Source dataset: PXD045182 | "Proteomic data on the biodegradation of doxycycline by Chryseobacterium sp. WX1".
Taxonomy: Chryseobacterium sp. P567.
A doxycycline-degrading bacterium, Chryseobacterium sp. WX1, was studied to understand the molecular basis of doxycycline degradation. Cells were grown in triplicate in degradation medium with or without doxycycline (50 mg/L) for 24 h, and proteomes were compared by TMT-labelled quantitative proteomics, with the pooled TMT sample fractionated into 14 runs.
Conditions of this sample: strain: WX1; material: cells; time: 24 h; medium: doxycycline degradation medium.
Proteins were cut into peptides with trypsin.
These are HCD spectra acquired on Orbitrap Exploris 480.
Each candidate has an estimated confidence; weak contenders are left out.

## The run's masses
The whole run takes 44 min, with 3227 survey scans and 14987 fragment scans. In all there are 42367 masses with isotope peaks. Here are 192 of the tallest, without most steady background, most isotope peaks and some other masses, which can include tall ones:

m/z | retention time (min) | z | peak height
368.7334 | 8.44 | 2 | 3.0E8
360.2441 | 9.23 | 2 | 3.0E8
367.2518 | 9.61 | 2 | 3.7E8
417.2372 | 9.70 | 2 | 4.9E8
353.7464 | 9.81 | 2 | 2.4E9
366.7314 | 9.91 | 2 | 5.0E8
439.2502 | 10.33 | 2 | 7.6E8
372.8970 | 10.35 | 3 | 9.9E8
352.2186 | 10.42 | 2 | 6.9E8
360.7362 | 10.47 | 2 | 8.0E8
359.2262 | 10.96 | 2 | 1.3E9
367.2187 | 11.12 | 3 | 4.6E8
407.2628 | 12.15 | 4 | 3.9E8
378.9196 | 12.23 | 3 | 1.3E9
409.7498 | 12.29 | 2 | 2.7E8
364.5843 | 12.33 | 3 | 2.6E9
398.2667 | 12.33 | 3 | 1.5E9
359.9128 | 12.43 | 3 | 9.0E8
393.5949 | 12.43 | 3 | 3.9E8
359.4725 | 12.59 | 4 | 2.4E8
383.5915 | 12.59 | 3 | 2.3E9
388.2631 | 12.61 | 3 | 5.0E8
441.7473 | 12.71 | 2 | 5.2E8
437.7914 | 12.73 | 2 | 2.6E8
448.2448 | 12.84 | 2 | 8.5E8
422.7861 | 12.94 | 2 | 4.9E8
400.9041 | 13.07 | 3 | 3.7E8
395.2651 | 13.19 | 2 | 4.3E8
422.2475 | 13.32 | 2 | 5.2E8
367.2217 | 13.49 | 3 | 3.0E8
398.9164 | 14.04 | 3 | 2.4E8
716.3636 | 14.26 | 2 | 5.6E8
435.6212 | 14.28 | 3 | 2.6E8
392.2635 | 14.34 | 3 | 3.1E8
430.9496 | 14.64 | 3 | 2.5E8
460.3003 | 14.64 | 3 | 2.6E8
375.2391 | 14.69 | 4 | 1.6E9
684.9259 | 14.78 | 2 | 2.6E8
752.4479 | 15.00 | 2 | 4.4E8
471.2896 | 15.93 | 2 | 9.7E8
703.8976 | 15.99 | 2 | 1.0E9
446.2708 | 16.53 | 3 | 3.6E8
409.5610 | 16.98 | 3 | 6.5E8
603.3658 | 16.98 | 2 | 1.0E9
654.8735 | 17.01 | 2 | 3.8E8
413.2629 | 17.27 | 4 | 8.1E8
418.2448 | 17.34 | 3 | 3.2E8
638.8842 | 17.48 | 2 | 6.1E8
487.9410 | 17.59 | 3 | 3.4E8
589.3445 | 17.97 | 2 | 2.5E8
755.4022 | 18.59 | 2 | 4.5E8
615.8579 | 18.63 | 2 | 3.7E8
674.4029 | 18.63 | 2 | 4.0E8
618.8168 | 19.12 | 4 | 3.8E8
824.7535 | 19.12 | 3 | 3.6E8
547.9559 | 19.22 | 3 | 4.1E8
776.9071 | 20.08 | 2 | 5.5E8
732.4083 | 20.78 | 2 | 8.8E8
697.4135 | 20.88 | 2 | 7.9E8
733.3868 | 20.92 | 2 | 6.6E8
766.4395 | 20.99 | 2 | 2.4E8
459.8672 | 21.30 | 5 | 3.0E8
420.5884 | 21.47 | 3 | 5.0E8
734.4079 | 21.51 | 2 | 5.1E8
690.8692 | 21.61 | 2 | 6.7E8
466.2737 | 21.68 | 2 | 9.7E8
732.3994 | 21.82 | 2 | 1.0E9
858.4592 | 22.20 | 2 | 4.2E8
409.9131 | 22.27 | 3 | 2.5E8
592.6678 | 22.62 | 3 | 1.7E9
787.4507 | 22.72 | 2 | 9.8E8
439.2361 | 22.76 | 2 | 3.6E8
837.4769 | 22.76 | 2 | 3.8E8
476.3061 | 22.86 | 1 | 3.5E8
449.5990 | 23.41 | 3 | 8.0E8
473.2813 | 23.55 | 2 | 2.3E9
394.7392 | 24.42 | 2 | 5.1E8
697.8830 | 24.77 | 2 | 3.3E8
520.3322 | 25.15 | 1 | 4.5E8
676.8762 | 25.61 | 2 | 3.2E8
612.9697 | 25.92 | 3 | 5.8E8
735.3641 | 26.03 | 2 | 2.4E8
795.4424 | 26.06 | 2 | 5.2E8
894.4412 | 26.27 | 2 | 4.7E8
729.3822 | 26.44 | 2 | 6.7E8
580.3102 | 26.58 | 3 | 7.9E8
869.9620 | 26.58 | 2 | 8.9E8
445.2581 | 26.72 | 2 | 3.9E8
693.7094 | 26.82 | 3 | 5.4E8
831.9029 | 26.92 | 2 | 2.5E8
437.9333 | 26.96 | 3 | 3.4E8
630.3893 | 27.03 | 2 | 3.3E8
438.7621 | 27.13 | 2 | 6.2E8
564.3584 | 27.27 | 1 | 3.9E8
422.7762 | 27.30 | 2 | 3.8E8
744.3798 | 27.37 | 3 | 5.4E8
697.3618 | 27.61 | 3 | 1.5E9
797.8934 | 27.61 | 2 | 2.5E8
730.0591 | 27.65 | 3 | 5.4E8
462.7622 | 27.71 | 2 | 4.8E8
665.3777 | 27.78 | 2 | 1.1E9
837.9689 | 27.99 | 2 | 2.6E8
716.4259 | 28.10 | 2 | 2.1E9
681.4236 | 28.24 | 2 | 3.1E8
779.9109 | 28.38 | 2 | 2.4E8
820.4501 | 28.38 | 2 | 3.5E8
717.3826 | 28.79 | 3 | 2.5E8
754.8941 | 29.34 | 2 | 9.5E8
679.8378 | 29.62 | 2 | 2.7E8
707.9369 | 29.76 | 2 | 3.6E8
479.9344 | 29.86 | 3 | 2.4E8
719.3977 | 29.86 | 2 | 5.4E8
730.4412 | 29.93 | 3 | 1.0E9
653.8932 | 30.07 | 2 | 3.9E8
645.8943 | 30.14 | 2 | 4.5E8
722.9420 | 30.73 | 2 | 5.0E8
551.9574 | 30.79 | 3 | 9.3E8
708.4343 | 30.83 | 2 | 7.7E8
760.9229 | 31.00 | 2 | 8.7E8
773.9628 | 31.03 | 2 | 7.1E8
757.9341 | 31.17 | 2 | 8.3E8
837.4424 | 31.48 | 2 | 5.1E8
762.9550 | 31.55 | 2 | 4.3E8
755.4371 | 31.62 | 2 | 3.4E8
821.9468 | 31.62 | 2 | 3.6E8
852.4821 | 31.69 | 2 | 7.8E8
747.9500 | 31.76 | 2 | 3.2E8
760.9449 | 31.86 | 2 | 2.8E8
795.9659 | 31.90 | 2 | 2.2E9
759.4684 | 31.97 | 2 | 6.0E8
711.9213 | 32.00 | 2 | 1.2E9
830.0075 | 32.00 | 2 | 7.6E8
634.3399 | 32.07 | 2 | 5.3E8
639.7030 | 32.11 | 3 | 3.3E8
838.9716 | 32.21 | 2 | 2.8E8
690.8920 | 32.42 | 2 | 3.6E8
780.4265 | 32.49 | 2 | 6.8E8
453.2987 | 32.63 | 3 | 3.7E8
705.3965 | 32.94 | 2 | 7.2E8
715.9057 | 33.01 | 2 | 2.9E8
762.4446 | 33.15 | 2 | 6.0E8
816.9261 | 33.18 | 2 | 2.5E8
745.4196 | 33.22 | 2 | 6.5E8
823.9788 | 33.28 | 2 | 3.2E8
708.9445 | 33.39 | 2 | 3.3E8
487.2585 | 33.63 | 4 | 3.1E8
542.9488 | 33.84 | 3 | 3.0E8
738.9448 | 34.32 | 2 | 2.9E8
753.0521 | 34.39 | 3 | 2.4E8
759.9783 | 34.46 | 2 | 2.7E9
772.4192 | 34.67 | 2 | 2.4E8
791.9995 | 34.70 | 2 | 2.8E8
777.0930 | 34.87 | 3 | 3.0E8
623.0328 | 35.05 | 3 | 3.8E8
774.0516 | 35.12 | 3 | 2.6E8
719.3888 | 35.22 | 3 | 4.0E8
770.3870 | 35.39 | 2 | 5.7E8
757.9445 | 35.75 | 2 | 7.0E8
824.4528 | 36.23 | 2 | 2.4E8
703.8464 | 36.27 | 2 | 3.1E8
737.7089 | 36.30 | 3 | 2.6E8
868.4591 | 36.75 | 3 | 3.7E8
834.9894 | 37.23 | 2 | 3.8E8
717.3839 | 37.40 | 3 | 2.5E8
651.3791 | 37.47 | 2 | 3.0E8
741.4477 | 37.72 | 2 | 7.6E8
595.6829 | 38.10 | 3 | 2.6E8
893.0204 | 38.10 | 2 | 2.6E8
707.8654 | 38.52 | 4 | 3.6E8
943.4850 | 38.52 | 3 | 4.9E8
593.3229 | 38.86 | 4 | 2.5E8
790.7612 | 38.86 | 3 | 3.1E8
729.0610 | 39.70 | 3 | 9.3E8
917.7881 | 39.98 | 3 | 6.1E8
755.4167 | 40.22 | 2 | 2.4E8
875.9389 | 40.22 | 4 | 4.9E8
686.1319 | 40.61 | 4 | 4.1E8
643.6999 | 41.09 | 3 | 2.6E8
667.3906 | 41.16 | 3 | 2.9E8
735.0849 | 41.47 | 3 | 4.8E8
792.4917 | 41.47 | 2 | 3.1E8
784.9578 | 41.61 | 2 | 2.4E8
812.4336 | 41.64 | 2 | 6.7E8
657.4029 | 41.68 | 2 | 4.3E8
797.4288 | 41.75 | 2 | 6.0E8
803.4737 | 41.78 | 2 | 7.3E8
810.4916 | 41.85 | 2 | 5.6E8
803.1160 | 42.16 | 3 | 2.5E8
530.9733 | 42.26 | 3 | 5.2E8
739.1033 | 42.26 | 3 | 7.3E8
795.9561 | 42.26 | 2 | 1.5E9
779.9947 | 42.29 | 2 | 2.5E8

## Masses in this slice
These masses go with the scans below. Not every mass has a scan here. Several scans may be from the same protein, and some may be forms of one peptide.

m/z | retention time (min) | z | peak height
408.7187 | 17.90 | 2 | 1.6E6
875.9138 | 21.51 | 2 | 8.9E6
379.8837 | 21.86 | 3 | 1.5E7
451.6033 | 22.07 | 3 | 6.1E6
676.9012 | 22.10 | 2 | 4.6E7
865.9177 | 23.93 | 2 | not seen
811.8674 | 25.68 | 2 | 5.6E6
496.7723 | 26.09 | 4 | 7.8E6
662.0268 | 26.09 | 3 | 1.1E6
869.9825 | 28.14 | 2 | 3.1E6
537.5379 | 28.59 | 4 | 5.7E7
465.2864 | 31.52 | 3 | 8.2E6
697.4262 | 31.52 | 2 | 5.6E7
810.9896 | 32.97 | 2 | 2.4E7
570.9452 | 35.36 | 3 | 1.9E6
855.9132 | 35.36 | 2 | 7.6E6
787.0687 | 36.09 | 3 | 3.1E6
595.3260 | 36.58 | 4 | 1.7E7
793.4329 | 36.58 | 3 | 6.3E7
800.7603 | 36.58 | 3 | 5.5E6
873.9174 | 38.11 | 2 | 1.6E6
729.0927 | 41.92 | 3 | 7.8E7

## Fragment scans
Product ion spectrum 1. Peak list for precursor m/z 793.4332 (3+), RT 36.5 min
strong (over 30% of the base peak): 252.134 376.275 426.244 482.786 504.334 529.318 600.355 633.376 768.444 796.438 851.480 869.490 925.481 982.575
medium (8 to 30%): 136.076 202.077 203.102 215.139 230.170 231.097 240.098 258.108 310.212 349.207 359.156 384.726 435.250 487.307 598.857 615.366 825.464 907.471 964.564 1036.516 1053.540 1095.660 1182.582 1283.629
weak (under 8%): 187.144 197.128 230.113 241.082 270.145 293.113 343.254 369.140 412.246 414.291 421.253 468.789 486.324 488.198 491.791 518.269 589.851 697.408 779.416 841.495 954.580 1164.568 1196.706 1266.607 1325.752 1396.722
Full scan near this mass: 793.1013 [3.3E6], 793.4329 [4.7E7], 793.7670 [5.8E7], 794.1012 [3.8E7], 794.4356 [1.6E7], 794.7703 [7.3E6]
Annotation:
b(4)+	600.355
b(7)+	869.490
b(7)-H2O+	851.480
y(4)+	796.438
b(8)+	982.575
y(2)+	504.334
y(1)+	376.275
y(3)+	633.376
b(3)+	529.318
b(6)+	768.444
y(5)+	925.481
PAT-H2O internal	252.134
b(9)+	1095.660
cleaved tag	230.170
y(8)+	1283.629
y(6)+	1053.540
EQ internal	258.108
b(8)-H2O+	964.564
EQ-H2O internal	240.098
Y immonium	136.076
y(6)-NH3+	1036.516
TE internal	231.097
y(7)+	1182.582
y(2)-NH3+	487.307
y(3)-H2O+	615.366
TL internal	215.139
TEQ internal	359.156
y(5)-H2O+	907.471
TE-CO internal	203.102
b(10)+	1196.706
TL-H2O internal	197.128
TL-CO internal	187.144
a(8)+	954.580
y(6)-H2O++	518.269
b(1)+	343.254
TEQE internal	488.198
a(7)+	841.495
b(2)+	414.291
b(5)+	697.408
EY internal	293.113
y(9)+	1396.722
EQ-CO internal	230.113
y(8)-NH3+	1266.607
b(11)+	1325.752
PAT internal	270.145
y(7)-H2O+	1164.568
y(2)-H2O+	486.324
y(4)-NH3+	779.416
Likeliest peptide: (tmt)-LADAPATLITEQEYEQK(tmt), probability 99%

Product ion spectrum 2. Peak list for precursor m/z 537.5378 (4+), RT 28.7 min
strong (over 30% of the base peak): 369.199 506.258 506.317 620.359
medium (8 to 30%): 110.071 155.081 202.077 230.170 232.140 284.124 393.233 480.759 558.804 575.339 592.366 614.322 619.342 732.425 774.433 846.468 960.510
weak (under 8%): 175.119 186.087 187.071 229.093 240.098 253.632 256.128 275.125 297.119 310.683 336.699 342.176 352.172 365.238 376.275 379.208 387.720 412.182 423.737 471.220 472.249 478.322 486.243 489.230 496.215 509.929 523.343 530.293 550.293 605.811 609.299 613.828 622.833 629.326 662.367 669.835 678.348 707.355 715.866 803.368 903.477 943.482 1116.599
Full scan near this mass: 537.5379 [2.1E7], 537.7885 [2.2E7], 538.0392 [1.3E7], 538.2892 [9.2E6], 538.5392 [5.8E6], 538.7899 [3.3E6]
Annotation:
b(3)+	620.359
y(4)+	506.258
b(2)+	506.317
y(3)+	369.199
b(1)+	393.233
y(5)+	619.342
y(2)+	232.140
y(8)+	960.510
y(10)++	558.804
y(11)-NH3++	614.322
PGE internal	284.124
b(5)+	774.433
cleaved tag	230.170
H immonium	110.071
PG internal	155.081
a(3)+	592.366
y(6)+	732.425
y(8)++	480.759
y(7)+	846.468
y(1)+	175.119
y(4)++	253.632
b(6)+	903.477
a(1)+	365.238
a(2)+	478.322
y(10)+	1116.599
NN internal	229.093
y(3)-NH3+	352.172
QG internal	186.087
y(13)++	715.866
y(11)++	622.833
y(8)-NH3++	472.249
y(14)+++	509.929
y(12)-H2O++	678.348
PGEQ internal	412.182
y(10)-NH3++	550.293
NNL internal	342.176
y(9)++	530.293
y(7)++	423.737
y(13)-NH3++	707.355
GE internal	187.071
y(8)-NH3+	943.482
HH internal	275.125
y(4)-NH3+	489.230
Likeliest peptide: (tmt)-YLNPGEQGVNNLLHHGR, probability 99%

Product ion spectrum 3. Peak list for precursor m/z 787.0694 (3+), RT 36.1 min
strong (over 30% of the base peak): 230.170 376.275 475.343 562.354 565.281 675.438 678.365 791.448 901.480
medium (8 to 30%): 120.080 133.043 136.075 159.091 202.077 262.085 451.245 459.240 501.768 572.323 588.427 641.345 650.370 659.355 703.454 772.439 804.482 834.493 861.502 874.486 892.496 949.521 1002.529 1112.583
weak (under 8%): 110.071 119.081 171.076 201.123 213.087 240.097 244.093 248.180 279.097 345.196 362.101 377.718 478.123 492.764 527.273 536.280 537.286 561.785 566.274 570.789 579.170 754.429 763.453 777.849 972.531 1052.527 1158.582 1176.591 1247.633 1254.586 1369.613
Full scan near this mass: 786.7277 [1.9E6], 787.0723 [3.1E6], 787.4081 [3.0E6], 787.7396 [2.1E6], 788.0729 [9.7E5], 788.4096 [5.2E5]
Annotation:
y(1)+	376.275
y(2)+	475.343
cleaved tag	230.170
b(6)+	901.480
b(5)+	772.439
b(4)+	659.355
Y immonium	136.075
y(4)+	703.454
y(3)+	588.427
y(6)+	949.521
y(5)+	834.493
b(3)+	572.323
b(4)-H2O+	641.345
b(2)+	459.240
b(7)+	1002.529
y(7)+	1112.583
b(9)-H2O+	1158.582
b(5)-H2O+	754.429
b(9)+	1176.591
b(10)+	1247.633
DMD internal	362.101
Likeliest peptide: (tmt)-NDISIETSSAYDMDIVK(tmt), probability 90%

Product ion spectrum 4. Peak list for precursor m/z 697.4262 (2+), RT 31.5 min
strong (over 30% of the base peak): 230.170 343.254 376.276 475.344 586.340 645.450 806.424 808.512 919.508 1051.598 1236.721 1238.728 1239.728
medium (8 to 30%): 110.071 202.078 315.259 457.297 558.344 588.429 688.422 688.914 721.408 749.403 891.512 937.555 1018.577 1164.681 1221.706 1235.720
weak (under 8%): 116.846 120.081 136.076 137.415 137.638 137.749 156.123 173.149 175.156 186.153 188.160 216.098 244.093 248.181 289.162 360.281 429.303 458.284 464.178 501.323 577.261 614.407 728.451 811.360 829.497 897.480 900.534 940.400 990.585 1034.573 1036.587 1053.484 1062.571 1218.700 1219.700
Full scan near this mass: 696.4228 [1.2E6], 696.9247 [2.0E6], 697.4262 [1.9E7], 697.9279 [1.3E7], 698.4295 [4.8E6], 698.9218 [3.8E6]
Annotation:
cleaved tag	230.170
y(1)+	376.276
b(6)+	919.508
b(3)+	586.340
y(7)+	1051.598
y(4)+	645.450
b(1)+	343.254
y(2)+	475.344
y(5)+	808.512
b(5)+	806.424
b(7)+	1018.577
a(1)+	315.259
prec-NH3++	688.914
b(4)+	749.403
b(2)+	457.297
a(3)+	558.344
a(6)+	891.512
prec-H2O++	688.422
y(6)+	937.555
a(4)+	721.408
y(3)+	588.429
NEYG internal	464.178
y(7)-NH3+	1034.573
NE internal	244.093
Y immonium	136.076
a(2)+	429.303
a(7)+	990.585
NE-CO internal	216.098
Likeliest peptide: (tmt)-LNEYGIVK(tmt), probability 99%

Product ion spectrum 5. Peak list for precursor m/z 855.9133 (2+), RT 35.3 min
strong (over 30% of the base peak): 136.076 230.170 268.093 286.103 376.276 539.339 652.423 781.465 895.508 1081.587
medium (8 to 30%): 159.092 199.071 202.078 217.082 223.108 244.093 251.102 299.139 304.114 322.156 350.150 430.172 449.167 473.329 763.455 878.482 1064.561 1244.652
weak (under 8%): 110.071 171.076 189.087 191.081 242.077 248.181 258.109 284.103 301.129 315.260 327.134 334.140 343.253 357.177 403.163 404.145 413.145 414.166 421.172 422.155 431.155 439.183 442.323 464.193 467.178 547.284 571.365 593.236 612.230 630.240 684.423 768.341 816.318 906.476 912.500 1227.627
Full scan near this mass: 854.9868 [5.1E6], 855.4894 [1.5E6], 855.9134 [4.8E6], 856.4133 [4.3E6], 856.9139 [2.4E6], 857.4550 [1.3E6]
Annotation:
y(2)+	539.339
Y immonium	136.076
y(1)+	376.276
y(5)+	895.508
y(3)+	652.423
b(3)-H2O+	286.103
y(6)+	1081.587
cleaved tag	230.170
y(4)+	781.465
b(4)-H2O+	449.167
y(7)+	1244.652
W immonium	159.092
b(2)-H2O+	199.071
b(2)+	217.082
b(3)+	304.114
SY-CO internal	223.108
YW internal	350.150
YY-CO internal	299.139
y(5)-NH3+	878.482
y(4)-H2O+	763.455
WNE internal	430.172
y(6)-NH3+	1064.561
SY internal	251.102
YW-CO internal	322.156
NE internal	244.093
a(2)+	189.087
b(4)+	467.178
WN internal	301.129
a(4)+	439.183
NEL internal	357.177
SYY internal	414.166
b(5)-H2O+	612.230
YY internal	327.134
y(7)-NH3+	1227.627
b(6)+	816.318
YWN internal	464.193
b(5)+	630.240
YWNE internal	593.236
Likeliest peptide: DTSYYWNELYK(tmt), probability 99%

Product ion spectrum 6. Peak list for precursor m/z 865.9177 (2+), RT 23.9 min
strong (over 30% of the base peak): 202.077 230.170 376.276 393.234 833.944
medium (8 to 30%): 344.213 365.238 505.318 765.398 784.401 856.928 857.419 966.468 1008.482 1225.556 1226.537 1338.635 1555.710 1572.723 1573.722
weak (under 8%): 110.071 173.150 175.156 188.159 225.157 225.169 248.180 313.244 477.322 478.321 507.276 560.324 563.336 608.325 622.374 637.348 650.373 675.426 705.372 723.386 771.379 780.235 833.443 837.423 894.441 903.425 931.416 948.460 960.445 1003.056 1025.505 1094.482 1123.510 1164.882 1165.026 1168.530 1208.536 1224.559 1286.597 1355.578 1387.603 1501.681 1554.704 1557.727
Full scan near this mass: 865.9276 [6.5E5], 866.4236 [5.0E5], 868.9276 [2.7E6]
Annotation:
cleaved tag	230.170
y(1)+	376.276
b(1)+	344.213
b(2)+	507.276
b(6)+	1094.482
y(6)+	1123.510
y(5)+	960.445
b(3)+	608.325
y(2)+	477.322
y(7)+	1224.559
b(5)+	931.416
y(3)+	637.348
b(4)+	771.379
a(5)+	903.425
Likeliest peptide: (tmt)-NYTYC(cam)YC(cam)TK(tmt), probability 99%

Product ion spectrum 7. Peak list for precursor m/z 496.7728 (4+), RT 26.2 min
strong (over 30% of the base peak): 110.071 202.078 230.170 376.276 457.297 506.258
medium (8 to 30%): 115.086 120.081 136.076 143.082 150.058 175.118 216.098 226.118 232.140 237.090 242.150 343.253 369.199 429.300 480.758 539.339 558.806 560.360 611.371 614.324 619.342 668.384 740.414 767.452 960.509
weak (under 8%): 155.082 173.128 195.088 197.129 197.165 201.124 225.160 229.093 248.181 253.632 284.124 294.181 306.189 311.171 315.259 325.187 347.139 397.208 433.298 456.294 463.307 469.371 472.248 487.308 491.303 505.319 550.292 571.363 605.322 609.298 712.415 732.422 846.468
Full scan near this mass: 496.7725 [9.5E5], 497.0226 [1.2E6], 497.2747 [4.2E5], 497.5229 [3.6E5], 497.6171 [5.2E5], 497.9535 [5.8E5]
Compared with scan 2, this peptide measures about 163.06 Da lighter. Recurring here: scan 2's y(4)+, y(4)++, y(5)+, y(6)+, y(7)+, y(8)+, y(8)++ and y(10)++. Shifted by that mass: that scan's b(2)+ to 343.253 (b(1)+ here), b(3)+ to 457.297 (b(2)+ here), b(5)+ to 611.371 (b(4)+ here), b(6)+ to 740.414 (b(5)+ here).
Annotation:
b(2)+	457.297
H immonium	110.071
cleaved tag	230.170
y(4)+	506.258
b(4)+	611.371
y(3)+	369.199
y(5)+	619.342
y(2)+	232.140
b(1)+	343.253
y(10)++	558.806
y(1)+	175.118
b(5)+	740.414
y(8)+	960.509
y(8)++	480.758
a(2)+	429.300
y(11)-NH3++	614.324
NN internal	229.093
PGE internal	284.124
y(7)+	846.468
y(6)+	732.422
a(5)+	712.415
y(10)-NH3++	550.292
y(8)-NH3++	472.248
PG internal	155.082
HG internal	195.088
y(4)++	253.632
a(1)+	315.259
Likeliest peptide: (tmt)-LNPGEQGVNNLLHHGR, probability 99%

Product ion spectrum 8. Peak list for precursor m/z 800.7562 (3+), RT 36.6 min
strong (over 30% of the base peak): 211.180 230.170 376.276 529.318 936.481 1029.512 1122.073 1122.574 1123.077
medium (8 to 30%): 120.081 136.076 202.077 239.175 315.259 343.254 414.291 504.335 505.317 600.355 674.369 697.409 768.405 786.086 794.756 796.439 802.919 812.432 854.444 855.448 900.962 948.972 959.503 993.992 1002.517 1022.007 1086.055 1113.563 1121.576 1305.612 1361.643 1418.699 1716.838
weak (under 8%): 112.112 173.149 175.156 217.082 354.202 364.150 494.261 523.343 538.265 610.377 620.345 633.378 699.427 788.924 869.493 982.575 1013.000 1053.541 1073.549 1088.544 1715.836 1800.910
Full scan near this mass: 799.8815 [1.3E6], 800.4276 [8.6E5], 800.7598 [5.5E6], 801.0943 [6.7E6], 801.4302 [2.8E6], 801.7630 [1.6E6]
Against scan 1, the neutral mass is about 21.97 Da heavier. Recurring here: scan 1's b(5)+, b(7)+, b(8)+, y(1)+, y(2)+, y(3)+, y(4)+ and y(6)+. Moved by the same mass: scan 1's y(8)+ to 1305.612, y(9)+ to 1418.699.
Annotation:
cleaved tag	230.170
y(14)++	936.481
b(3)+	529.318
y(1)+	376.276
y(16)++	1029.512
y(13)++	900.962
b(1)+	343.254
b(4)+	600.355
a(1)+	315.259
y(2)+	504.335
b(5)+	697.409
prec-H2O+++	794.756
y(15)++	993.992
y(8)+	1305.612
y(4)+	796.439
b(2)+	414.291
Y immonium	136.076
y(9)+	1418.699
b(7)+	869.493
y(13)+	1800.910
y(6)+	1053.541
b(8)+	982.575
y(3)+	633.378
Likeliest peptide: (tmt)-LADAPATLITEQEYEQK(tmt) + a sodium ion in place of a proton (+21.982 Da) (site open), probability 90%

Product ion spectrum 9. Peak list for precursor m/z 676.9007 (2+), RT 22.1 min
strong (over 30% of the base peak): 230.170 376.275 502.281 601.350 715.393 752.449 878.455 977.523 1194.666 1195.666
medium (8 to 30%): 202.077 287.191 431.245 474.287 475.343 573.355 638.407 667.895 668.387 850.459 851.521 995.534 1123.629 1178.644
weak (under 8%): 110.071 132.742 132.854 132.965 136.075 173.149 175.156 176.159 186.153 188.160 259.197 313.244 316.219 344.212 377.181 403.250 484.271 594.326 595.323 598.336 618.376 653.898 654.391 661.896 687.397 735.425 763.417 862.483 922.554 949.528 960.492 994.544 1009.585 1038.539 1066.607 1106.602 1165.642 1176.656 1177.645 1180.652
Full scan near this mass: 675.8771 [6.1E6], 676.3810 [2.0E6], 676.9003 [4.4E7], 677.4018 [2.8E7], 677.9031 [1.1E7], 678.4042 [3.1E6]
Annotation:
cleaved tag	230.170
y(1)+	376.275
b(6)+	715.393
b(7)+	878.455
b(4)+	502.281
y(4)+	752.449
b(8)+	977.523
b(5)+	601.350
prec-NH3++	668.387
y(2)+	475.343
y(3)+	638.407
a(7)+	850.459
b(3)+	431.245
y(5)+	851.521
prec-H2O++	667.895
a(4)+	474.287
a(5)+	573.355
b(1)+	287.191
y(6)+	922.554
Y immonium	136.075
y(8)+	1066.607
b(2)+	344.212
a(3)+	403.250
a(8)+	949.528
y(7)+	1009.585
y(4)-NH3+	735.425
a(6)+	687.397
a(1)+	259.197
a(2)+	316.219
VNY internal	377.181
b(8)-NH3+	960.492
b(4)-H2O+	484.271
Likeliest peptide: (tmt)-GGSAVNYVK(tmt), probability 99%

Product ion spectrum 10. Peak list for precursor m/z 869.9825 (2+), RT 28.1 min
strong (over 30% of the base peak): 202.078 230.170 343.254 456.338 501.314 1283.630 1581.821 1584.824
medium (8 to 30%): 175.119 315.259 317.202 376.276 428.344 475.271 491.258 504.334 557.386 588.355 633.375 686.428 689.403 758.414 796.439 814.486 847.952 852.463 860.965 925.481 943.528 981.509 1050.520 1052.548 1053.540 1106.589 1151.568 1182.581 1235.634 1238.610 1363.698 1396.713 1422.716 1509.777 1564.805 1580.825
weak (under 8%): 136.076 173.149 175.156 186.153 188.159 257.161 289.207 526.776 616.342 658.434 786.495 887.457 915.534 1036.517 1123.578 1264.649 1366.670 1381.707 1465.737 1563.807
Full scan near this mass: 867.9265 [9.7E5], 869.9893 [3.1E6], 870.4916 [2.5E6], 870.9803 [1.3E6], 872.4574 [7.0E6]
Relative to scan 1, this peptide measures about 639.33 Da lighter. Shared peaks include that scan's y(2)+, y(3)+, y(4)+, y(5)+, y(6)+, y(7)+, y(8)+ and y(9)+. Shifted by that mass: scan 1's b(9)+ to 456.338 (b(2)+ here), b(10)+ to 557.386 (b(3)+ here), b(11)+ to 686.428 (b(4)+ here).
Annotation:
cleaved tag	230.170
b(1)+	343.254
b(2)+	456.338
y(8)+	1283.630
y(2)+	504.334
a(1)+	315.259
y(1)+	376.276
b(6)+	943.528
y(4)+	796.439
y(9)+	1396.713
b(4)+	686.428
b(8)+	1235.634
y(6)+	1053.540
b(3)+	557.386
y(5)+	925.481
y(7)+	1182.581
y(3)+	633.375
b(5)+	814.486
b(7)+	1106.589
a(2)+	428.344
b(9)+	1363.698
a(4)+	658.434
Y immonium	136.076
y(6)-NH3+	1036.517
a(5)+	786.495
a(6)+	915.534
Likeliest peptide: (tmt)-LITEQEYEQK(tmt), probability 99%

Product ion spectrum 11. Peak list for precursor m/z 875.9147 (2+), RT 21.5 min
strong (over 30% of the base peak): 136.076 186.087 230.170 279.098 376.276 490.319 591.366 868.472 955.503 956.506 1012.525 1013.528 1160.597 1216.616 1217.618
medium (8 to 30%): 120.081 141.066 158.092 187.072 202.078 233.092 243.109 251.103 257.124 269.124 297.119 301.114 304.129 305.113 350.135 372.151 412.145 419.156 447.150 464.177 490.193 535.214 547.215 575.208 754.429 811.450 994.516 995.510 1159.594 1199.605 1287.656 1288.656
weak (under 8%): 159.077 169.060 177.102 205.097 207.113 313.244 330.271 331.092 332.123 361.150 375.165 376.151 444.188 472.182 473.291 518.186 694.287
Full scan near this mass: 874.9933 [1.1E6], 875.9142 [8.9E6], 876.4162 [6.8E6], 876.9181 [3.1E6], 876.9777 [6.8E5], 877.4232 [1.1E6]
Annotation:
y(8)+ M+1	1013.528
y(8)+	1012.525
Y immonium	136.076
cleaved tag	230.170
b(2)+	279.098
y(3)+	591.366
y(6)+	868.472
y(1)+	376.276
y(2)+	490.319
y(10)+	1216.616
AN internal	186.087
y(7)+ M+1	956.506
y(7)+	955.503
F immonium	120.081
b(3)+	350.135
y(5)+	811.450
y(4)+	754.429
y(9)+	1159.594
a(2)+	251.103
DAN internal	301.114
DANA internal	372.151
b(5)+	535.214
b(4)+	464.177
NAG internal	243.109
b(4)-NH3+	447.150
AN-CO internal	158.092
ANA internal	257.124
y(11)+	1287.656
DA internal	187.072
b(6)-NH3+	575.208
y(8)-H2O+	994.516
y(2)-NH3+	473.291
b(3)-H2O+	332.123
b(5)-NH3+	518.186
GF-CO internal	177.102
GF internal	205.097
DA-CO internal	159.077
Likeliest peptide: YDANAGFGSGGYTNK(tmt), probability 99%

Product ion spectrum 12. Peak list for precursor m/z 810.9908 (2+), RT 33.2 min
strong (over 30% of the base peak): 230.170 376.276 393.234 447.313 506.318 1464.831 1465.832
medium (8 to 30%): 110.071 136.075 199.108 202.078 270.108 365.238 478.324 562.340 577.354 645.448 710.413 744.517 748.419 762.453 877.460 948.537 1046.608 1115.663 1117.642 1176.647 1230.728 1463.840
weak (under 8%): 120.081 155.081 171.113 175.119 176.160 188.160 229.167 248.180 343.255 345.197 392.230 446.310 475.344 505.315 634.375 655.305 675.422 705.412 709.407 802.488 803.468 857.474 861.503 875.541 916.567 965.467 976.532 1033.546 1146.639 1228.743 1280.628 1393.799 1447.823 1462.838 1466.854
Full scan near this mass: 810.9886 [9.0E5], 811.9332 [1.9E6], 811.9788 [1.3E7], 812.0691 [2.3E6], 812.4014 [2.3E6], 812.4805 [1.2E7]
Annotation:
cleaved tag	230.170
y(1)+	376.276
b(1)+	393.234
b(2)+	506.318
b(3)+	577.354
a(1)+	365.238
Y immonium	136.075
b(6)+	877.460
a(2)+	478.324
y(5)+	744.517
y(4)+	645.448
a(7)+	948.537
y(9)+	1115.663
y(2)+	475.344
b(9)+	1146.639
y(7)+	916.567
b(4)+	705.412
b(8)+	1033.546
y(10)+	1228.743
b(7)+	976.532
Likeliest peptide: (tmt)-YLAQGDVGLVK(tmt), probability 99%

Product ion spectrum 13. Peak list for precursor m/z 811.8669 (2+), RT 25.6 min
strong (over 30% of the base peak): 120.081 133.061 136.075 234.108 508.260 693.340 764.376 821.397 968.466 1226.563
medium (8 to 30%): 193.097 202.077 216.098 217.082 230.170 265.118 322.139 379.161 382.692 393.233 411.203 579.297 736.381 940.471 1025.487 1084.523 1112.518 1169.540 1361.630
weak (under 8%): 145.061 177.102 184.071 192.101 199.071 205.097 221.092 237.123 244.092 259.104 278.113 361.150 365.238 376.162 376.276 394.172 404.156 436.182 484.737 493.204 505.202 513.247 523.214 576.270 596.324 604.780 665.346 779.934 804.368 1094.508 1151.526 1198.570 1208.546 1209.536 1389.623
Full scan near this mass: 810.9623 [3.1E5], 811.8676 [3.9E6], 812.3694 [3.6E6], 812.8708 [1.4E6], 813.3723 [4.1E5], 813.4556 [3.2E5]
Annotation:
b(6)+	821.397
Y immonium	136.075
F immonium	120.081
y(2)+	234.108
b(4)+	693.340
b(5)+	764.376
b(11)+	1226.563
y(1)+	133.061
b(7)+	968.466
b(2)+	508.260
a(7)+	940.471
b(8)+	1025.487
y(2)-NH3+	217.082
y(3)-H2O+	379.161
cleaved tag	230.170
b(3)+	579.297
a(5)+	736.381
YT internal	265.118
b(9)+	1112.518
b(10)+	1169.540
a(12)+	1361.630
y(2)-H2O+	216.098
b(1)+	393.233
GY-CO internal	193.097
a(9)+	1084.523
GYT internal	322.139
a(4)+	665.346
YT-CO internal	237.123
GSGG internal	259.104
b(6)-NH3+	804.368
b(11)-NH3+	1209.536
a(11)+	1198.570
y(5)-H2O+	493.204
y(4)-H2O+	436.182
GS internal	145.061
a(1)+	365.238
GGY internal	278.113
GY internal	221.092
GF-CO internal	177.102
b(10)-H2O+	1151.526
b(11)-H2O+	1208.546
GF internal	205.097
b(9)-H2O+	1094.508
b(12)+	1389.623
Likeliest peptide: (tmt)-YDANAGFGSGGYTN, probability 99%

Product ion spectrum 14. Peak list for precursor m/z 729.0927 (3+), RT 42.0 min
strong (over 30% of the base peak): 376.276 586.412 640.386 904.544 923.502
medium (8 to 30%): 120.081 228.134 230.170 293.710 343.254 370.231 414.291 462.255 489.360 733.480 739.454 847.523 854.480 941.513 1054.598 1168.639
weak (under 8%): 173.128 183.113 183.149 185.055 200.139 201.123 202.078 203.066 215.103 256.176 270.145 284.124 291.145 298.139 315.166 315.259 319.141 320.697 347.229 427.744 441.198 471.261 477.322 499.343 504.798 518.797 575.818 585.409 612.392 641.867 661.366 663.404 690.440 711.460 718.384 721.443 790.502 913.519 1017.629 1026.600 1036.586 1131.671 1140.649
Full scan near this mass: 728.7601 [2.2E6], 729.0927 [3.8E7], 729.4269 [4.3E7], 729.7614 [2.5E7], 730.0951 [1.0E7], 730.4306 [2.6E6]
Annotation:
y(3)+	586.412
b(4)+	640.386
y(7)+	904.544
y(1)+	376.276
b(7)-H2O+	923.502
b(2)+	414.291
b(7)+	941.513
b(6)+	854.480
b(9)+	1168.639
b(5)+	739.454
cleaved tag	230.170
F immonium	120.081
y(6)+	847.523
y(3)++	293.710
y(2)+	489.360
LN internal	228.134
b(1)+	343.254
b(8)+	1054.598
y(4)+	733.480
y(5)+	790.502
LN-CO internal	200.139
VD internal	215.103
SL-CO internal	173.128
b(8)-H2O+	1036.586
PEVD internal	441.198
y(8)+	1017.629
a(8)+	1026.600
SL internal	201.123
SLN internal	315.166
DS internal	203.066
y(9)+	1131.671
a(5)+	711.460
SL-H2O internal	183.113
a(1)+	315.259
APE internal	298.139
DS-H2O internal	185.055
a(4)+	612.392
a(7)+	913.519
b(5)-H2O+	721.443
a(9)+	1140.649
GGGF internal	319.141
Likeliest peptide: (tmt)-IAPEVDSLNIGGGFPIK(tmt), probability 99%

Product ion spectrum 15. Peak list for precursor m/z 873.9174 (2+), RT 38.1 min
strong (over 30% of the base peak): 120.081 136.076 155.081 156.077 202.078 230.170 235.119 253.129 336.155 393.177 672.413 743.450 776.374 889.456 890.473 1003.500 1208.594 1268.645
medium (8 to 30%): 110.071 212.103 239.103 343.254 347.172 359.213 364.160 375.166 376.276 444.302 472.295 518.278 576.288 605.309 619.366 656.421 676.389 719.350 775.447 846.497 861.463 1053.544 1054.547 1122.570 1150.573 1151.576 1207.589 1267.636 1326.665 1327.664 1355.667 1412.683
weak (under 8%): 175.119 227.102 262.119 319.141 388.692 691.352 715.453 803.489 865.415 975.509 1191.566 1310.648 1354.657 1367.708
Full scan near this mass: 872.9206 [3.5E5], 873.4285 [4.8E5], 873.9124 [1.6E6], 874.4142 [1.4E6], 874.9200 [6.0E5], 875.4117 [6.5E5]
Annotation:
y(3)+	336.155
cleaved tag	230.170
F immonium	120.081
b(9)+	1003.500
y(4)+	393.177
b(7)+	776.374
Y immonium	136.076
b(8)+	889.456
GPG internal	212.103
b(11)+	1207.589
a(8)+	861.463
y(4)-H2O+	375.166
b(6)+	719.350
y(2)+	239.103
b(10)+ M+1	1151.576
b(5)+	605.309
a(10)+	1122.570
b(12)+ M+1	1355.667
a(12)+	1326.665
b(10)+	1150.573
b(4)+	518.278
b(12)+	1354.657
GFG internal	262.119
a(9)+	975.509
a(6)+	691.352
NFG internal	319.141
Likeliest peptide: (tmt)-GGSSSNGLNFGFGPGY, probability 99%

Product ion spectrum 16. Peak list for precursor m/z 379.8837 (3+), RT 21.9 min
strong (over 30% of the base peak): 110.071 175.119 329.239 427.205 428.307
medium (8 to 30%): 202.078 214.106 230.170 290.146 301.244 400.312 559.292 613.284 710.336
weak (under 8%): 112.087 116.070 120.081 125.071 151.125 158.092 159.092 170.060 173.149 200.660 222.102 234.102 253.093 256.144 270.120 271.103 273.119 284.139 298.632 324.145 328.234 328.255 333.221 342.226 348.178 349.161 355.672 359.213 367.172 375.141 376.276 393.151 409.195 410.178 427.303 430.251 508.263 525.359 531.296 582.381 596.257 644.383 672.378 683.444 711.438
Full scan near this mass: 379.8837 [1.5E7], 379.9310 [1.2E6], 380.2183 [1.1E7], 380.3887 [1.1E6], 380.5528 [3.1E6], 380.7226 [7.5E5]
Annotation:
b(2)+	428.307
b(1)+	329.239
y(3)+	427.205
y(1)+	175.119
H immonium	110.071
y(4)+	613.284
y(2)+	290.146
cleaved tag	230.170
a(1)+	301.244
y(3)++	214.106
y(5)+	710.336
a(2)+	400.312
HD internal	253.093
y(3)-NH3+	410.178
W immonium	159.092
y(5)++	355.672
PW-CO internal	256.144
WH internal	324.145
b(4)+	711.438
y(2)-NH3+	273.119
a(4)+	683.444
PW internal	284.139
y(1)-NH3+	158.092
b(3)+	525.359
R-NH3 immonium	112.087
y(4)-NH3+	596.257
y(3)-H2O+	409.195
y(4)-NH3++	298.632
Likeliest peptide: (tmt)-VVPWHDR, probability 99%

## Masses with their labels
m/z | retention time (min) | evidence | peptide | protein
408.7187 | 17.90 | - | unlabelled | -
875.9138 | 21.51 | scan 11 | YDANAGFGSGGYTNK(tmt) | Uncharacterized protein (A0A1Z3W4I5)
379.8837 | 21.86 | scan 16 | (tmt)-VVPWHDR | Glycerol-3-phosphate dehydrogenase/oxidase (A0A411DNH3)
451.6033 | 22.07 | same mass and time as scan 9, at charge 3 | (tmt)-GGSAVNYVK(tmt) | Glycerol-3-phosphate dehydrogenase/oxidase (A0A411DNH3)
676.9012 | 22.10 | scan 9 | (tmt)-GGSAVNYVK(tmt) | Glycerol-3-phosphate dehydrogenase/oxidase (A0A411DNH3)
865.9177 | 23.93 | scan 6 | (tmt)-NYTYC(cam)YC(cam)TK(tmt) | Decarboxylase (A0A0N0IUN8)
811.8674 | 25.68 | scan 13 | (tmt)-YDANAGFGSGGYTN | Uncharacterized protein (A0A1Z3W4I5)
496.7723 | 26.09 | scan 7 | (tmt)-LNPGEQGVNNLLHHGR | Uncharacterized protein (A0A1Z3W4I5)
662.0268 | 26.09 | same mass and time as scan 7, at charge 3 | (tmt)-LNPGEQGVNNLLHHGR | Uncharacterized protein (A0A1Z3W4I5)
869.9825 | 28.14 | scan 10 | (tmt)-LITEQEYEQK(tmt) | Uncharacterized protein (A0A411DTV8)
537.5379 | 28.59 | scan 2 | (tmt)-YLNPGEQGVNNLLHHGR | Uncharacterized protein (A0A1Z3W4I5)
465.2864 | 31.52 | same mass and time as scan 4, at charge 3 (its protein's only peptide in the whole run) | (tmt)-LNEYGIVK(tmt) | DUF4197 family protein (A0A411DIJ7) (rests on one peptide)
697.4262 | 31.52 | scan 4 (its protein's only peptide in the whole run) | (tmt)-LNEYGIVK(tmt) | DUF4197 family protein (A0A411DIJ7) (rests on one peptide)
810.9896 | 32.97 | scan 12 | (tmt)-YLAQGDVGLVK(tmt) | Glycerol-3-phosphate dehydrogenase/oxidase (A0A411DNH3)
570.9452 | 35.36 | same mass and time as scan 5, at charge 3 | DTSYYWNELYK(tmt) | Decarboxylase (A0A0N0IUN8)
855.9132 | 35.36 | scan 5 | DTSYYWNELYK(tmt) | Decarboxylase (A0A0N0IUN8)
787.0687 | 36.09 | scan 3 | (tmt)-NDISIETSSAYDMDIVK(tmt) | a variant or close relative of Decarboxylase (A0A0N0IUN8)
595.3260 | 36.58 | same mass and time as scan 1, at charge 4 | (tmt)-LADAPATLITEQEYEQK(tmt) | Uncharacterized protein (A0A411DTV8)
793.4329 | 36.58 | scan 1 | (tmt)-LADAPATLITEQEYEQK(tmt) | Uncharacterized protein (A0A411DTV8)
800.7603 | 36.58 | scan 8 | (tmt)-LADAPATLITEQEYEQK(tmt) with a sodium ion in place of a proton (+21.982 Da); the site is not settled | Uncharacterized protein (A0A411DTV8)
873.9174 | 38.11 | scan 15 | (tmt)-GGSSSNGLNFGFGPGY | Uncharacterized protein (A0A1Z3W4I5)
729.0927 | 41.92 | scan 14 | (tmt)-IAPEVDSLNIGGGFPIK(tmt) | Decarboxylase (A0A0N0IUN8)

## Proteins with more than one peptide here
- Scans 1, 8 and 10: 2 peptides of Uncharacterized protein (EU348_11330, A0A411DTV8, Chryseobacterium indologenes). These scans cover residues 59-75 of its 149 residues.
- Scans 2, 7, 11, 13 and 15: 5 peptides of Uncharacterized protein (EG352_11610, A0A1Z3W4I5, Chryseobacterium indologenes). These scans cover residues 94-110, 127-142 and 158-172 of its 196 residues.
- Scans 3, 5, 6 and 14: 4 peptides of Decarboxylase (AOB46_17755, A0A0N0IUN8, Chryseobacterium indologenes) or of its close relatives.
- Scans 9, 12 and 16: 3 peptides of Glycerol-3-phosphate dehydrogenase/oxidase (EU348_12305, A0A411DNH3, Chryseobacterium indologenes). These scans cover residues 67-77, 179-187 and 277-283 of its 532 residues.